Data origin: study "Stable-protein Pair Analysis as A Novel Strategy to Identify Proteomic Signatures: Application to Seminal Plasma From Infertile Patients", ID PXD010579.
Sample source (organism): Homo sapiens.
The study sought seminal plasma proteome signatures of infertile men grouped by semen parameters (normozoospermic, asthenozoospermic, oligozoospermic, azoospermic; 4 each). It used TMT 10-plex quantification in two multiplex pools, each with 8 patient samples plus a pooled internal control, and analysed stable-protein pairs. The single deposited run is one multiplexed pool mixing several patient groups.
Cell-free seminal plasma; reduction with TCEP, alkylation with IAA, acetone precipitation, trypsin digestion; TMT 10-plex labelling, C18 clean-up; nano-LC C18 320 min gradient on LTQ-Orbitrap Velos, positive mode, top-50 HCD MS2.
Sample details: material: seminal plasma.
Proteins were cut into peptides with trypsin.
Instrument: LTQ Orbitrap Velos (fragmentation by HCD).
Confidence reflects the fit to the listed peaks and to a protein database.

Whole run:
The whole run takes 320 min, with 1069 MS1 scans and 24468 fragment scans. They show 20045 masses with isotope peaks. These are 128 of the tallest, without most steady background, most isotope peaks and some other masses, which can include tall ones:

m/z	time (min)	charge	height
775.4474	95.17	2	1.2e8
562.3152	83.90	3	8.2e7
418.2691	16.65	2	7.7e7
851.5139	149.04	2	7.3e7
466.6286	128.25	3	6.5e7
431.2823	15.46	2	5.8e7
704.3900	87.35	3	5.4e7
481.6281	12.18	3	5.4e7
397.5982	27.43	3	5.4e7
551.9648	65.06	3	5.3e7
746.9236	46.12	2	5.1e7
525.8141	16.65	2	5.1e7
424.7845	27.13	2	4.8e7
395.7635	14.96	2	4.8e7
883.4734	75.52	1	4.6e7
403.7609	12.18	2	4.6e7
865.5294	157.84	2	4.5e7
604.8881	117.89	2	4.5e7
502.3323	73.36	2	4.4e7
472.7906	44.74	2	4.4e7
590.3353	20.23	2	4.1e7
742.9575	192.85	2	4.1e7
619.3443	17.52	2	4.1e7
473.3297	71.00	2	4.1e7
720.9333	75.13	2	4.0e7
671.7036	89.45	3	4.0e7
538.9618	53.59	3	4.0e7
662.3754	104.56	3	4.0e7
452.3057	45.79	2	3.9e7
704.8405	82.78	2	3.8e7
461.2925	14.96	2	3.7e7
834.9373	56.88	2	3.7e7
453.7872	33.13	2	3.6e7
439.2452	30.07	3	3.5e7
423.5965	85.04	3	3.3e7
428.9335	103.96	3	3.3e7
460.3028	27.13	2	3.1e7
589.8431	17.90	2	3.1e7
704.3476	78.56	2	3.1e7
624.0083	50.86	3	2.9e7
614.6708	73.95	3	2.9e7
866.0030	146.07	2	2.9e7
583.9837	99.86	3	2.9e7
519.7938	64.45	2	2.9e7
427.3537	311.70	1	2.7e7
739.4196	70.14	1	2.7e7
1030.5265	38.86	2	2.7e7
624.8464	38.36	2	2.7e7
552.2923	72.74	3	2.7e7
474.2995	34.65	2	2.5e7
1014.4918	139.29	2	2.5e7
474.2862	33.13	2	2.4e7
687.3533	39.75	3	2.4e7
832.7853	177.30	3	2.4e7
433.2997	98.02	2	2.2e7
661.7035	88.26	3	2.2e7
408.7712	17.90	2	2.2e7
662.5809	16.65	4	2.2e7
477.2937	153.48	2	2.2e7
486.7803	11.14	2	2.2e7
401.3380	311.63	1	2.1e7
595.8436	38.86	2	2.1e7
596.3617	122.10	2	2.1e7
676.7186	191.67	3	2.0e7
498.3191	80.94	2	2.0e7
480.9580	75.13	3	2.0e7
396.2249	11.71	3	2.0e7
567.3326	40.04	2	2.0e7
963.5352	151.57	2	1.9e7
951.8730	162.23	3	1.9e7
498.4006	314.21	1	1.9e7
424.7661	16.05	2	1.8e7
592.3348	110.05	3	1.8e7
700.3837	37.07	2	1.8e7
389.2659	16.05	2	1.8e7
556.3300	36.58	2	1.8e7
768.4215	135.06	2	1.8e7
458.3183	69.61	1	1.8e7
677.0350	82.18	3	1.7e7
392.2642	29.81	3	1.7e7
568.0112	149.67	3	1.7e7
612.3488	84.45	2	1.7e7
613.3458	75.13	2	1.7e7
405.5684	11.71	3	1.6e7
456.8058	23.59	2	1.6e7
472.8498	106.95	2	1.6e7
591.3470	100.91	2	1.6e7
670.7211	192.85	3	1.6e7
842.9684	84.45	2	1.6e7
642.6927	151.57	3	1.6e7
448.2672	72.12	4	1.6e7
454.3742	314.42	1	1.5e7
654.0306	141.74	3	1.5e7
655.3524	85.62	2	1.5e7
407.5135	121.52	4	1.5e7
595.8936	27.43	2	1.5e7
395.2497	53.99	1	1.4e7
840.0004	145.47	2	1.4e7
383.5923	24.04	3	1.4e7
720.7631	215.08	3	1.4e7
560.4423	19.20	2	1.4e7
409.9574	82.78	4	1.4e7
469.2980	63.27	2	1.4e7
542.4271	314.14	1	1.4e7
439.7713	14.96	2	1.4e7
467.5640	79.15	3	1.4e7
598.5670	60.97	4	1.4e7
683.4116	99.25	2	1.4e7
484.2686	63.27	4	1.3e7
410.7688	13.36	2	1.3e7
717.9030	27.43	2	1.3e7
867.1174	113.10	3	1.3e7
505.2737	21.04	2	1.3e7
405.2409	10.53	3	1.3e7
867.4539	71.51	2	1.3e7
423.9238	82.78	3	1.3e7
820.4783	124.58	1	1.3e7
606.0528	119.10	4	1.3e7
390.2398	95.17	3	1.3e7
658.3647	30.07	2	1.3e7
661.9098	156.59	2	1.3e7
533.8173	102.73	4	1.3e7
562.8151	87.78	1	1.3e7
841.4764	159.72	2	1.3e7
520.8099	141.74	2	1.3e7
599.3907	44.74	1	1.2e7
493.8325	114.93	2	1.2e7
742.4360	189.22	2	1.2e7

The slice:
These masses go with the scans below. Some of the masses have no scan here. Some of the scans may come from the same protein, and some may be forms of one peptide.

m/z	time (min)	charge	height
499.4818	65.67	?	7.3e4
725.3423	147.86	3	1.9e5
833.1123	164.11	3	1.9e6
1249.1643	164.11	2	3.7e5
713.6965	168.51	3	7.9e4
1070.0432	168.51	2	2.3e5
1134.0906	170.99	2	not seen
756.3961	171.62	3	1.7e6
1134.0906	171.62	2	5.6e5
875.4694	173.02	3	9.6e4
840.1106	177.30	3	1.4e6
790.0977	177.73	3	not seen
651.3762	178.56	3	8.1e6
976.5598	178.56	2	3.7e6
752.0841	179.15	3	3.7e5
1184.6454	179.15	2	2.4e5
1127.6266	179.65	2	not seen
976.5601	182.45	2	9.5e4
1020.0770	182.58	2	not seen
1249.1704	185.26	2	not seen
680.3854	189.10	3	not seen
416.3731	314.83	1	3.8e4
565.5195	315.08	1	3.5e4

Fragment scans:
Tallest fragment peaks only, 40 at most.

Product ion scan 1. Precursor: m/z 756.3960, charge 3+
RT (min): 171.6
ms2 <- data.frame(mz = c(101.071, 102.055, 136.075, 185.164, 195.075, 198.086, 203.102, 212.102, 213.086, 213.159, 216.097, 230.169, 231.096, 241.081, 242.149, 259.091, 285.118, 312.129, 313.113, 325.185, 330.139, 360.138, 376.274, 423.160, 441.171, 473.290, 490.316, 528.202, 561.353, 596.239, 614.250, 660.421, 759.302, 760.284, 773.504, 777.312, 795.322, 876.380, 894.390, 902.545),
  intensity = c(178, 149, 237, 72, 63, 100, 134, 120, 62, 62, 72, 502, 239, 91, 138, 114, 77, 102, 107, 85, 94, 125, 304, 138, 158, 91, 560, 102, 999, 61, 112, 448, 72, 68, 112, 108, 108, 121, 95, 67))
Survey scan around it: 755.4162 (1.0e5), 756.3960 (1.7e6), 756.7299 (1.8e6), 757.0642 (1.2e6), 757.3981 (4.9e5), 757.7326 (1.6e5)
Assignment: QGGSQSSYVLQTEELVANK[TMT6plex] [0.99]
From: Semenogelin-1 (SEMG1, P04279)
Annotated peaks: 101.071 a1, 102.055 Imm-E, 136.075 Imm-Y, 185.164 int. VL-28, 198.086 int. SQ-18, 203.102 int. TE-28, 213.086 int. TE-18, 213.159 int. VL, 216.097 int. SQ, 230.169 intact tag, 231.096 int. TE, 241.081 int. EE-18, 242.149 int. LQ, 259.091 int. EE, 312.129 b4-18, 313.113 b4-17, 330.139 b4, 360.138 int. TEE, 376.274 y1, 441.171 b5-17, 473.290 y2-17, 490.316 y2, 528.202 b6-17, 561.353 y3, 614.250 b7-18, 660.421 y4, 773.504 y5, 777.312 b8-18, 795.322 b8, 876.380 b9-18, 894.390 b9, 902.545 y6

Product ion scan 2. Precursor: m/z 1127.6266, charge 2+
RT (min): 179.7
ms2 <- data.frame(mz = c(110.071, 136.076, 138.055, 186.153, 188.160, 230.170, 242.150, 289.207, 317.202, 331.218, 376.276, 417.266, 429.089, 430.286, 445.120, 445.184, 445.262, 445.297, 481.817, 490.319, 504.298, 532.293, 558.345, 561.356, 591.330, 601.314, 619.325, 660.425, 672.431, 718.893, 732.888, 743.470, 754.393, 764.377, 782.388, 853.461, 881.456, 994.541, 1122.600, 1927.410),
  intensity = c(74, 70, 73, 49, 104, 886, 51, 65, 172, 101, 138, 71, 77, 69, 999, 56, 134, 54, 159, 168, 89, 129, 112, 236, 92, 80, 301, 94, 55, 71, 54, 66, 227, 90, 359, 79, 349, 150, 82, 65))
Compared with scan 1, the neutral mass is about 12.93 Da lighter. The peaks in common include that scan's y1, y2, y3 and y4. Moved by the same mass: scan 1's b4 to 317.202 (b1 here), b8 to 782.388 (b5 here), b9 to 881.456 (b6 here).
Assignment: [TMT6plex]-SQSSYVLQTEELVANK[TMT6plex] [0.90]
From: Semenogelin-1 (SEMG1, P04279)
Annotated peaks: 136.076 Imm-Y, 230.170 intact tag, 242.150 int. LQ, 289.207 a1, 317.202 b1, 376.276 y1, 417.266 a2, 445.262 b2, 490.319 y2, 504.298 a3, 532.293 b3, 561.356 y3, 591.330 a4, 601.314 b4-18, 619.325 b4, 660.425 y4, 754.393 a5, 764.377 b5-18, 782.388 b5, 853.461 y13-17^2+, 881.456 b6, 994.541 b7, 1122.600 b8

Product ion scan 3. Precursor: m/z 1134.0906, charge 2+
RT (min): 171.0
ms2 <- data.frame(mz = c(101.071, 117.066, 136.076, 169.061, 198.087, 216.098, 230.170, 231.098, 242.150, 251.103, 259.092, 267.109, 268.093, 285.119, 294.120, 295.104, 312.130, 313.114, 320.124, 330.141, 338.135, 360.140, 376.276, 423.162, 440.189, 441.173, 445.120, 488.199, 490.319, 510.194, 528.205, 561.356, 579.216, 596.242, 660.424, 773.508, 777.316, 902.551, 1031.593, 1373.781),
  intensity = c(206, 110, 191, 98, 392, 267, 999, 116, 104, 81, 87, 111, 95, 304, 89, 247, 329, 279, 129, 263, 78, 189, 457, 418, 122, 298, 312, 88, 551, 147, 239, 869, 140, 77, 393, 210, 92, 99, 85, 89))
Same neutral mass as scan 1, at another charge. The peaks in common include scan 1's b4, y1, y2, y3, y4, y5 and y6.
Assignment: QGGSQSSYVLQTEELVANK[TMT6plex] [0.99]
From: Semenogelin-1 (SEMG1, P04279)
Annotated peaks: 101.071 a1, 136.076 Imm-Y, 169.061 b2-17, 198.087 int. SQ-18, 216.098 int. SQ, 230.170 intact tag, 231.098 int. TE, 242.150 int. LQ, 251.103 int. SY, 259.092 int. EE, 312.130 b4-18, 313.114 b4-17, 320.124 int. SSY-18, 330.141 b4, 338.135 int. SSY, 360.140 int. TEE, 376.276 y1, 440.189 b5-18, 441.173 b5-17, 488.199 int. QTEE, 490.319 y2, 528.205 b6-17, 561.356 y3, 660.424 y4, 773.508 y5, 777.316 b8-18, 902.551 y6, 1031.593 y7, 1373.781 y10

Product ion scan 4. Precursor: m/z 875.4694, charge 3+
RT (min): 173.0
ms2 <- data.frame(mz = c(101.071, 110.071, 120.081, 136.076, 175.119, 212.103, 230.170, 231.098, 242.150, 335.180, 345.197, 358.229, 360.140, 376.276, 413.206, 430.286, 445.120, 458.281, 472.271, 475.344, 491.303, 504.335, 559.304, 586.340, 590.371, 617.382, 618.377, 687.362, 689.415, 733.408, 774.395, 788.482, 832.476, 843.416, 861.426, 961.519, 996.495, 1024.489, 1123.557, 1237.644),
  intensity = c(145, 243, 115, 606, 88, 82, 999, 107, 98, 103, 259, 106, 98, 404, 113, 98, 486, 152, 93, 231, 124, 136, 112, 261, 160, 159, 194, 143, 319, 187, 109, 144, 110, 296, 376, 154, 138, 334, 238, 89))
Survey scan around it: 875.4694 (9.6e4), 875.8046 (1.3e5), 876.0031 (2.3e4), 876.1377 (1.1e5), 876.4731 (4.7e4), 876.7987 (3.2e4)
Assignment: [TMT6plex]-QGGSQSSYVLQTEELVANK[TMT6plex]Q [0.99]
From: Semenogelin-1 (SEMG1, P04279)
Annotated peaks: 101.071 Imm-Q, 136.076 Imm-Y, 230.170 intact tag, 358.229 b1, 360.140 int. TEE, 472.271 b3, 504.335 y2, 559.304 b4, 618.377 y3, 687.362 b5, 689.415 y4, 774.395 b6, 788.482 y5, 843.416 b7-18, 861.426 b7, 996.495 a8, 1024.489 b8, 1123.557 b9

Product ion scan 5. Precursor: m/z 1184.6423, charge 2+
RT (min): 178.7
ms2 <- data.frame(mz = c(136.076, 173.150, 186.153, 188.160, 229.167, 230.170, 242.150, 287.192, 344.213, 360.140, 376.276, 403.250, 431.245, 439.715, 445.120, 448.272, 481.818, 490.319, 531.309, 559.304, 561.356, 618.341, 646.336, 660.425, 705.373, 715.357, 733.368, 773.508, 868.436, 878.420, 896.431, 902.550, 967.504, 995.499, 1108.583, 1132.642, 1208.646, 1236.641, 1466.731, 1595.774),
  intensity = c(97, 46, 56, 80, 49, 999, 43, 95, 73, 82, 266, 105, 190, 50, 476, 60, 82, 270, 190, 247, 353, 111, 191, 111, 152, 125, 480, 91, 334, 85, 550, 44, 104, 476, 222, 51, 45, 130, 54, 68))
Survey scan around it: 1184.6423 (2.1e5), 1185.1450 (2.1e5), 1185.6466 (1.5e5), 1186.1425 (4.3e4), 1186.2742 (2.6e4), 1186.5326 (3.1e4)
Against scan 3, the neutral mass is about 101.10 Da heavier. Recurring here: scan 3's y1, y2, y3, y4, y5 and y6. Shifted by that mass: scan 3's b4 to 431.245 (b3 here).
Assignment: [TMT6plex]-GGSQSSYVLQTEELVANK[TMT6plex] [0.99]
From: Semenogelin-1 (SEMG1, P04279)
Annotated peaks: 136.076 Imm-Y, 230.170 intact tag, 242.150 int. LQ, 287.192 b1, 344.213 b2, 360.140 int. TEE, 376.276 y1, 403.250 a3, 431.245 b3, 490.319 y2, 531.309 a4, 559.304 b4, 561.356 y3, 618.341 a5, 646.336 b5, 660.425 y4, 705.373 a6, 715.357 b6-18, 733.368 b6, 773.508 y5, 868.436 a7, 878.420 b7-18, 896.431 b7, 902.550 y6, 967.504 a8, 995.499 b8, 1108.583 b9, 1132.642 y8, 1208.646 a10, 1236.641 b10, 1466.731 b12, 1595.774 b13

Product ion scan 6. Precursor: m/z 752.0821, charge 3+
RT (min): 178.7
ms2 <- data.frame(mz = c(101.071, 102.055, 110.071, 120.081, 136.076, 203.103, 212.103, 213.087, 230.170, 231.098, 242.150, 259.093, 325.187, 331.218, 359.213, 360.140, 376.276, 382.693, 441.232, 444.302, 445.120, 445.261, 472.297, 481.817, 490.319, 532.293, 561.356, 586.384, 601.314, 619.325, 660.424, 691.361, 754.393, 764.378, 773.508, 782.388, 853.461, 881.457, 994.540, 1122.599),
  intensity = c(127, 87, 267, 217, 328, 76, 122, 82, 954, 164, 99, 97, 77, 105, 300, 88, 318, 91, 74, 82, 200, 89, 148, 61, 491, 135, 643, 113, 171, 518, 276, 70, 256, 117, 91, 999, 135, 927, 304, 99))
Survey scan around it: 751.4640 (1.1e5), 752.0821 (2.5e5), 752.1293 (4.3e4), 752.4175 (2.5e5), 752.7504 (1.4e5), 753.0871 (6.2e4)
Same neutral mass as scan 2, at another charge. Shared peaks include that scan's b5, b6, b7, b8, y1, y2, y3 and y4.
Assignment: [TMT6plex]-SQSSYVLQTEELVANK[TMT6plex] [0.99]
From: Semenogelin-1 (SEMG1, P04279)
Annotated peaks: 101.071 Imm-Q, 102.055 Imm-E, 136.076 Imm-Y, 203.103 int. TE-28, 213.087 int. TE-18, 230.170 intact tag, 231.098 int. TE, 242.150 int. LQ, 259.093 int. EE, 360.140 int. TEE, 376.276 y1, 445.261 b2, 490.319 y2, 532.293 b3, 561.356 y3, 601.314 b4-18, 619.325 b4, 660.424 y4, 754.393 a5, 764.378 b5-18, 773.508 y5, 782.388 b5, 853.461 y13-17^2+, 881.457 b6, 994.540 b7, 1122.599 b8

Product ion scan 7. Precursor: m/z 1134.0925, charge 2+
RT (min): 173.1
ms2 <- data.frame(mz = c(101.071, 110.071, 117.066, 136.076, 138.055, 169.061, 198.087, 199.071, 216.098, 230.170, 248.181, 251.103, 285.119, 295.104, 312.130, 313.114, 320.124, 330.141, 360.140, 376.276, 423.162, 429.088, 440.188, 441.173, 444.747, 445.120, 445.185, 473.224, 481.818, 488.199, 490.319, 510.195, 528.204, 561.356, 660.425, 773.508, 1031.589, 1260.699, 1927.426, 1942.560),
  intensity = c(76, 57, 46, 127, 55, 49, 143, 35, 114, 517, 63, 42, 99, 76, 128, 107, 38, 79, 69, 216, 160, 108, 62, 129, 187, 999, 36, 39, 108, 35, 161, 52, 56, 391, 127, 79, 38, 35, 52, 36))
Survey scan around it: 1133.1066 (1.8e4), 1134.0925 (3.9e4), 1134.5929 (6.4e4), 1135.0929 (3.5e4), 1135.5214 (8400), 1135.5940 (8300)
Same precursor as scan 3, but 2 min later. Recurring here: scan 3's b4, y1, y2, y3, y4, y5 and y7.
Assignment: QGGSQSSYVLQTEELVANK[TMT6plex] [0.90]
From: Semenogelin-1 (SEMG1, P04279)
Annotated peaks: 101.071 a1, 136.076 Imm-Y, 169.061 b2-17, 230.170 intact tag, 312.130 b4-18, 313.114 b4-17, 330.141 b4, 360.140 int. TEE, 376.276 y1, 440.188 b5-18, 441.173 b5-17, 473.224 int. TEEL, 488.199 int. QTEE, 490.319 y2, 528.204 b6-17, 561.356 y3, 660.425 y4, 773.508 y5, 1031.589 y7, 1260.699 y9

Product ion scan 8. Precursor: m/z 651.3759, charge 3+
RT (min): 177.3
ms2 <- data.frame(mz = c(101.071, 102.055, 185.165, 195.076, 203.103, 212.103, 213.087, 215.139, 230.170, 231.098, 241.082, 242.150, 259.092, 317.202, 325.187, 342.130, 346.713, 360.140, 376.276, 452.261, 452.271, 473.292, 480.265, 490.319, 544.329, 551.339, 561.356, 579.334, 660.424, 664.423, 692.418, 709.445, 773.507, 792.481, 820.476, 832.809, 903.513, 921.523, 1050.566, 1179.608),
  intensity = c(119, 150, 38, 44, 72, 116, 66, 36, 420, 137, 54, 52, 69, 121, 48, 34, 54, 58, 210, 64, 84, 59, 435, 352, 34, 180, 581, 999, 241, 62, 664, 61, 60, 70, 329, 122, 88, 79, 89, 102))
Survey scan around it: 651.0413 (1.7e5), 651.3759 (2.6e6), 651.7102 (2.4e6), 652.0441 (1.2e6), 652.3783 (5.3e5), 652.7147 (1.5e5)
Compared with scan 6, the neutral mass is about 302.12 Da lighter. Recurring here: that scan's y1, y2, y3, y4 and y5. Moved by the same mass: that scan's b4 to 317.202 (b1 here), b5 to 480.265 (b2 here), b6 to 579.334 (b3 here), b7 to 692.418 (b4 here), b8 to 820.476 (b5 here).
Assignment: [TMT6plex]-SYVLQTEELVANK[TMT6plex] [0.99]
From: Semenogelin-1 (SEMG1, P04279)
Annotated peaks: 101.071 Imm-Q, 102.055 Imm-E, 203.103 int. TE-28, 213.087 int. TE-18, 230.170 intact tag, 231.098 int. TE, 241.082 int. EE-18, 242.150 int. LQ, 259.092 int. EE, 317.202 b1, 342.130 int. TEE-18, 360.140 int. TEE, 376.276 y1, 452.271 a2, 473.292 y2-17, 480.265 b2, 490.319 y2, 544.329 y3-17, 551.339 a3, 561.356 y3, 579.334 b3, 660.424 y4, 664.423 a4, 692.418 b4, 773.507 y5, 792.481 a5, 820.476 b5, 903.513 b6-18, 921.523 b6, 1050.566 b7, 1179.608 b8

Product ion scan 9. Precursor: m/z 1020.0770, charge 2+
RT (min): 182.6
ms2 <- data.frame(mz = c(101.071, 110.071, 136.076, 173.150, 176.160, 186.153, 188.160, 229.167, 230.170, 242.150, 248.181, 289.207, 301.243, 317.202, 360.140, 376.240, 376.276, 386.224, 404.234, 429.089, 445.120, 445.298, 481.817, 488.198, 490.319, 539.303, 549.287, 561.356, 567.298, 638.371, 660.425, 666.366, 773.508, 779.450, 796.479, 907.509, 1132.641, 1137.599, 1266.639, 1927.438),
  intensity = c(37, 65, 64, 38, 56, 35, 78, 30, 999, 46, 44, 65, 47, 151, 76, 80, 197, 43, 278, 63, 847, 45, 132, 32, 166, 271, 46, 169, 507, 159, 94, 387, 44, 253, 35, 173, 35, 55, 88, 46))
Against scan 8, the neutral mass is about 87.03 Da heavier. Recurring here: that scan's b1, y1, y2, y3, y4 and y5. Moved by the same mass: that scan's b2 to 567.298 (b3 here), b3 to 666.366 (b4 here), b4 to 779.450 (b5 here), b5 to 907.509 (b6 here), b7 to 1137.599 (b8 here).
Assignment: [TMT6plex]-SSYVLQTEELVANK[TMT6plex] [0.99]
From: Semenogelin-1 (SEMG1, P04279)
Annotated peaks: 101.071 Imm-Q, 136.076 Imm-Y, 230.170 intact tag, 242.150 int. LQ, 289.207 a1, 317.202 b1, 360.140 int. TEE, 376.240 a2, 376.276 y1, 386.224 b2-18, 404.234 b2, 488.198 int. QTEE, 490.319 y2, 539.303 a3, 549.287 b3-18, 561.356 y3, 567.298 b3, 638.371 a4, 660.425 y4, 666.366 b4, 773.508 y5, 779.450 b5, 907.509 b6, 1132.641 y8, 1137.599 b8, 1266.639 b9

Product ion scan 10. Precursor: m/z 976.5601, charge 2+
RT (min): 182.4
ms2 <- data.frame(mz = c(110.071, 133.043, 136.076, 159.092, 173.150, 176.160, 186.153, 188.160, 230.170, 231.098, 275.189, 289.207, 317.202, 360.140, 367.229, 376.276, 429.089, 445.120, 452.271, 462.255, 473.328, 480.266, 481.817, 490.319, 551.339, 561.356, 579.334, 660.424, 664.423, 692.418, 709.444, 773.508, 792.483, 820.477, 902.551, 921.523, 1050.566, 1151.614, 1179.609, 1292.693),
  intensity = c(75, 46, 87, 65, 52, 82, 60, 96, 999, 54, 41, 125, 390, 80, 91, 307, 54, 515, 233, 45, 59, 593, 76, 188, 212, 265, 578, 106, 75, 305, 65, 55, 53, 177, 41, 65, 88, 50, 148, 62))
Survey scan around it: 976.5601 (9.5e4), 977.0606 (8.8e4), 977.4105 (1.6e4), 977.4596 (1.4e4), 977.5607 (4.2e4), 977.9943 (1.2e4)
The same neutral mass as scan 8, at another charge, but 5 min later. Recurring here: that scan's b6, b7, b8, y1, y2, y3, y4 and y5.
Assignment: [TMT6plex]-SYVLQTEELVANK[TMT6plex] [0.99]
From: Semenogelin-1 (SEMG1, P04279)
Annotated peaks: 136.076 Imm-Y, 230.170 intact tag, 231.098 int. TE, 289.207 a1, 317.202 b1, 360.140 int. TEE, 376.276 y1, 452.271 a2, 462.255 b2-18, 480.266 b2, 490.319 y2, 551.339 a3, 561.356 y3, 579.334 b3, 660.424 y4, 664.423 a4, 692.418 b4, 773.508 y5, 792.483 a5, 820.477 b5, 902.551 y6, 921.523 b6, 1050.566 b7, 1151.614 a8, 1179.609 b8, 1292.693 b9

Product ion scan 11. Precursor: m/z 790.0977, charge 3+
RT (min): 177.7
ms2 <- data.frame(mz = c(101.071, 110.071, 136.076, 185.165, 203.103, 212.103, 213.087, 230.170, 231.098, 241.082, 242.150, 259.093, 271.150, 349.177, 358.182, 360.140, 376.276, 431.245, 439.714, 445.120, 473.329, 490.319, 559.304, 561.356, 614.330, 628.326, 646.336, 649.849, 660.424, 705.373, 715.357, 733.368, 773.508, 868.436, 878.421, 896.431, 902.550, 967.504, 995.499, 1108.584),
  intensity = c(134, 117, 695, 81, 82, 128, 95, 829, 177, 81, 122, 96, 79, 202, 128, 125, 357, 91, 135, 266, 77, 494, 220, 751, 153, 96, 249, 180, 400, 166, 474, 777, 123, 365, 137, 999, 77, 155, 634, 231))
The same neutral mass as scan 5, in a different charge state. The peaks in common include scan 5's b8, b9, y1, y2, y3, y4, y5 and y6.
Assignment: [TMT6plex]-GGSQSSYVLQTEELVANK[TMT6plex] [0.99]
From: Semenogelin-1 (SEMG1, P04279)
Annotated peaks: 101.071 Imm-Q, 136.076 Imm-Y, 203.103 int. TE-28, 213.087 int. TE-18, 230.170 intact tag, 231.098 int. TE, 241.082 int. EE-18, 242.150 int. LQ, 259.093 int. EE, 360.140 int. TEE, 376.276 y1, 431.245 b3, 490.319 y2, 559.304 b4, 561.356 y3, 628.326 b5-18, 646.336 b5, 660.424 y4, 705.373 a6, 715.357 b6-18, 733.368 b6, 773.508 y5, 868.436 a7, 878.421 b7-18, 896.431 b7, 902.550 y6, 967.504 a8, 995.499 b8, 1108.584 b9

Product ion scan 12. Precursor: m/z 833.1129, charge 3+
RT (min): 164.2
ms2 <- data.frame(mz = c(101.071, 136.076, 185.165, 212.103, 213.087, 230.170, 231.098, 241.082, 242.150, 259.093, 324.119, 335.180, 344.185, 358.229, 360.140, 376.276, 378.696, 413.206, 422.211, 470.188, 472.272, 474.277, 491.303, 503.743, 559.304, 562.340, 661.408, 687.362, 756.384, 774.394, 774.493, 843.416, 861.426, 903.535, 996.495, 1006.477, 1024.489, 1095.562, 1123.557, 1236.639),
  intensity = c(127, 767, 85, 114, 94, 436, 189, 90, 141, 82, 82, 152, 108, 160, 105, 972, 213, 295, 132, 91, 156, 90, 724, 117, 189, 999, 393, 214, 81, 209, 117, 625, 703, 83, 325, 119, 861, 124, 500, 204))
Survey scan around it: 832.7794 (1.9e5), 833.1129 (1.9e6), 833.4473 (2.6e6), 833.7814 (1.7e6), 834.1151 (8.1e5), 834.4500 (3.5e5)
Relative to scan 4, this peptide measures about 127.07 Da lighter. Shared peaks include that scan's b1, b3, b4, b5, b6, b7, b8 and b9. Moved by the same mass: scan 4's y3 to 491.303 (y2 here), y4 to 562.340 (y3 here), y5 to 661.408 (y4 here).
Assignment: [TMT6plex]-QGGSQSSYVLQTEELVAN[Deamidated]K[TMT6plex] [0.99]
From: Semenogelin-1 (SEMG1, P04279)
Annotated peaks: 101.071 Imm-Q, 136.076 Imm-Y, 213.087 int. TE-18, 230.170 intact tag, 231.098 int. TE, 241.082 int. EE-18, 242.150 int. LQ, 259.093 int. EE, 358.229 b1, 360.140 int. TEE, 376.276 y1, 472.272 b3, 474.277 y2-17, 491.303 y2, 559.304 b4, 562.340 y3, 661.408 y4, 687.362 b5, 756.384 b6-18, 774.394 b6, 774.493 y5, 843.416 b7-18, 861.426 b7, 903.535 y6, 996.495 a8, 1006.477 b8-18, 1024.489 b8, 1095.562 a9, 1123.557 b9, 1236.639 b10

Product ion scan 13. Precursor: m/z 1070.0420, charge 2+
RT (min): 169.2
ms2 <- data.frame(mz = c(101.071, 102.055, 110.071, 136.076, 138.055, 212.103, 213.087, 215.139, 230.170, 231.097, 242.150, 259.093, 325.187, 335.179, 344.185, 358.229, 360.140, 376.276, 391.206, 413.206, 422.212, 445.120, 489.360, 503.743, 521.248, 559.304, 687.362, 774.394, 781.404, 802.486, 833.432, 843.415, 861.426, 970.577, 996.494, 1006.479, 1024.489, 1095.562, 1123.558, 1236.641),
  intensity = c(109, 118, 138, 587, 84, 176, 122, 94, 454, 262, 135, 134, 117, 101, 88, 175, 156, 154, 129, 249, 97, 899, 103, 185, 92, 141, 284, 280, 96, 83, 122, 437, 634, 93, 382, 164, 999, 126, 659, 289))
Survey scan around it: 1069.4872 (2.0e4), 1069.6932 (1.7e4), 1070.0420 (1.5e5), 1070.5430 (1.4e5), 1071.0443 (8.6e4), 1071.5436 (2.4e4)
Relative to scan 4, the neutral mass is about 485.32 Da lighter. Recurring here: that scan's b1, b4, b5, b6, b7, b8 and b9.
Assignment: [TMT6plex]-QGGSQSSYVLQTEELVAN [0.90]
From: Semenogelin-1 (SEMG1, P04279)
Annotated peaks: 101.071 Imm-Q, 102.055 Imm-E, 136.076 Imm-Y, 213.087 int. TE-18, 230.170 intact tag, 231.097 int. TE, 242.150 int. LQ, 259.093 int. EE, 358.229 b1, 360.140 int. TEE, 559.304 b4, 687.362 b5, 774.394 b6, 833.432 a7, 843.415 b7-18, 861.426 b7, 996.494 a8, 1006.479 b8-18, 1024.489 b8, 1095.562 a9, 1123.558 b9, 1236.641 b10

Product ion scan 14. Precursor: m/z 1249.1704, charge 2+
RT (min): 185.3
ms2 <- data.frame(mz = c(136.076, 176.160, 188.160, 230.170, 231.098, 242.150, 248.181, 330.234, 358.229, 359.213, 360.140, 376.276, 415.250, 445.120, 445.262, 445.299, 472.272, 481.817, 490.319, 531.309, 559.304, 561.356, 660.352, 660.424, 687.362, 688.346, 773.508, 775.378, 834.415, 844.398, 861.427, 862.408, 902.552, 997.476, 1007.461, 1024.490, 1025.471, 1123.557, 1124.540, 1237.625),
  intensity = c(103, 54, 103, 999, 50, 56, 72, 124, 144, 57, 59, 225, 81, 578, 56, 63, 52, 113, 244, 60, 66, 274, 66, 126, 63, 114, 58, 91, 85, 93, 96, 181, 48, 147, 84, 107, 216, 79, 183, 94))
Same neutral mass as scan 12, in a different charge state, but 21 min later. A modification may sit on another residue here, which would move the fragments between the two sites. The peaks in common include scan 12's b1, b3, b4 and y1.
Assignment: [TMT6plex]-QGGSQ[Deamidated]SSYVLQTEELVANK[TMT6plex] [0.80] / [TMT6plex]-QGGSQSSYVLQTEELVANK[TMT6plex] as its M+1 isotope [0.05]
Deamidation and a 13C precursor both add about 1 Da.
From: Semenogelin-1 (SEMG1, P04279)
Annotated peaks (first sequence): 136.076 Imm-Y, 230.170 intact tag, 231.098 int. TE, 242.150 int. LQ, 330.234 a1, 358.229 b1, 360.140 int. TEE, 376.276 y1, 415.250 b2, 472.272 b3, 490.319 y2, 531.309 a4, 559.304 b4, 561.356 y3, 660.352 a5, 660.424 y4, 688.346 b5, 773.508 y5, 775.378 b6, 834.415 a7, 844.398 b7-18, 862.408 b7, 902.552 y6, 997.476 a8, 1007.461 b8-18, 1025.471 b8, 1124.540 b9, 1237.625 b10

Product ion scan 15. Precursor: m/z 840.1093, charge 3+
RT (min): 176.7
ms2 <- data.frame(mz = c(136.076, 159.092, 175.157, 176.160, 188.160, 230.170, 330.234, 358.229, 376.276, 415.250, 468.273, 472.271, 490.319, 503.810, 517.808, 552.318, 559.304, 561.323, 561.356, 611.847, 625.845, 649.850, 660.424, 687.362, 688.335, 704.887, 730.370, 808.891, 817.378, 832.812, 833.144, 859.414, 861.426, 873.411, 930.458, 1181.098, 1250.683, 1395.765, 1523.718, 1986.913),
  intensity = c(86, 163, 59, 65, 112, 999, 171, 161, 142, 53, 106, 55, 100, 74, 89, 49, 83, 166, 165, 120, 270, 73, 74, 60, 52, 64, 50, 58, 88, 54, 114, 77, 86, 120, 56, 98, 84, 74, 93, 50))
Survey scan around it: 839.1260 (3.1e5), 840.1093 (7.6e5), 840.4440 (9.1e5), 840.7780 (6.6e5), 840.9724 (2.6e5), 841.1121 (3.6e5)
Compared with scan 7, this peptide measures about 251.14 Da heavier. Shared peaks include scan 7's y1, y2, y3 and y4.
Assignment: [TMT6plex]-QGGSQSSYVLQTEELVANK[TMT6plex] + a sodium ion in place of a proton (+21.982 Da) (site open) [0.90]
From: Semenogelin-1 (SEMG1, P04279)
Annotated peaks: 136.076 Imm-Y, 230.170 intact tag, 330.234 a1, 358.229 b1, 376.276 y1, 415.250 b2, 472.271 b3, 490.319 y2, 559.304 b4, 561.356 y3, 660.424 y4, 687.362 b5, 861.426 b7, 1395.765 y10

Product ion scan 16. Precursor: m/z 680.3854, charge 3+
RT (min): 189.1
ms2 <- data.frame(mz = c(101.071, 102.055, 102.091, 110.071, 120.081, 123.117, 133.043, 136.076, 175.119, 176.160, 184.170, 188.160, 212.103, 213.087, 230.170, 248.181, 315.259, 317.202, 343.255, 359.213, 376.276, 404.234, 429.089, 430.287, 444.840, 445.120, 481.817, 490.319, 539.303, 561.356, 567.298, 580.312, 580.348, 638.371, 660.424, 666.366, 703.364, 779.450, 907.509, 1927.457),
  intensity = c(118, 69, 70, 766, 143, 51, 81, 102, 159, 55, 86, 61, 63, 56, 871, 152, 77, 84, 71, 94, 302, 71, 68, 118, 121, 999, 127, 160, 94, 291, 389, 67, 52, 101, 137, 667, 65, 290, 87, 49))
The same neutral mass as scan 9, in a different charge state, but 7 min later. The peaks in common include scan 9's b3, b4, b5, b6, y1, y2, y3 and y4.
Assignment: [TMT6plex]-SSYVLQTEELVANK[TMT6plex] [0.99]
From: Semenogelin-1 (SEMG1, P04279)
Annotated peaks: 101.071 Imm-Q, 102.055 Imm-E, 136.076 Imm-Y, 230.170 intact tag, 317.202 b1, 376.276 y1, 404.234 b2, 490.319 y2, 539.303 a3, 561.356 y3, 567.298 b3, 638.371 a4, 660.424 y4, 666.366 b4, 779.450 b5, 907.509 b6

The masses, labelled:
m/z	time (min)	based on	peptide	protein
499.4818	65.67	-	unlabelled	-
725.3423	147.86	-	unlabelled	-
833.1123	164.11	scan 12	[TMT6plex]-QGGSQSSYVLQTEELVAN[Deamidated]K[TMT6plex]	SEMG1
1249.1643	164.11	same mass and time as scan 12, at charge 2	[TMT6plex]-QGGSQSSYVLQTEELVAN[Deamidated]K[TMT6plex]	SEMG1
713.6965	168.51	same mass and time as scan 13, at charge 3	[TMT6plex]-QGGSQSSYVLQTEELVAN	SEMG1
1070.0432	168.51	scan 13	[TMT6plex]-QGGSQSSYVLQTEELVAN	SEMG1
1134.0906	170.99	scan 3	QGGSQSSYVLQTEELVANK[TMT6plex]	SEMG1
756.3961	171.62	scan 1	QGGSQSSYVLQTEELVANK[TMT6plex]	SEMG1
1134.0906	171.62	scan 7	QGGSQSSYVLQTEELVANK[TMT6plex]	SEMG1
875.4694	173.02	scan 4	[TMT6plex]-QGGSQSSYVLQTEELVANK[TMT6plex]Q	SEMG1
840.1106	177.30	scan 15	[TMT6plex]-QGGSQSSYVLQTEELVANK[TMT6plex] with a sodium ion in place of a proton (+21.982 Da); the site is not settled	SEMG1
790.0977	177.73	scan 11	[TMT6plex]-GGSQSSYVLQTEELVANK[TMT6plex]	SEMG1
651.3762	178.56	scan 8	[TMT6plex]-SYVLQTEELVANK[TMT6plex]	SEMG1
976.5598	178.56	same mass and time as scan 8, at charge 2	[TMT6plex]-SYVLQTEELVANK[TMT6plex]	SEMG1
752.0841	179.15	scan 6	[TMT6plex]-SQSSYVLQTEELVANK[TMT6plex]	SEMG1
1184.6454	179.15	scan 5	[TMT6plex]-GGSQSSYVLQTEELVANK[TMT6plex]	SEMG1
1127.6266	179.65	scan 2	[TMT6plex]-SQSSYVLQTEELVANK[TMT6plex]	SEMG1
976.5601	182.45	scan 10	[TMT6plex]-SYVLQTEELVANK[TMT6plex]	SEMG1
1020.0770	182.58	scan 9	[TMT6plex]-SSYVLQTEELVANK[TMT6plex]	SEMG1
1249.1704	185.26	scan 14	[TMT6plex]-QGGSQ[Deamidated]SSYVLQTEELVANK[TMT6plex] (uncertain)	SEMG1
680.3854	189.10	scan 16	[TMT6plex]-SSYVLQTEELVANK[TMT6plex]	SEMG1
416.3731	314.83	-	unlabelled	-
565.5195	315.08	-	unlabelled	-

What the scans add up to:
- Scans 1, 2, 3, 4, 5, 6, 7, 8, 9, 10, 11, 12, 13, 14, 15 and 16: 7 peptides of Semenogelin-1 (SEMG1, P04279). These scans cover residues 187-206 of its 462 residues.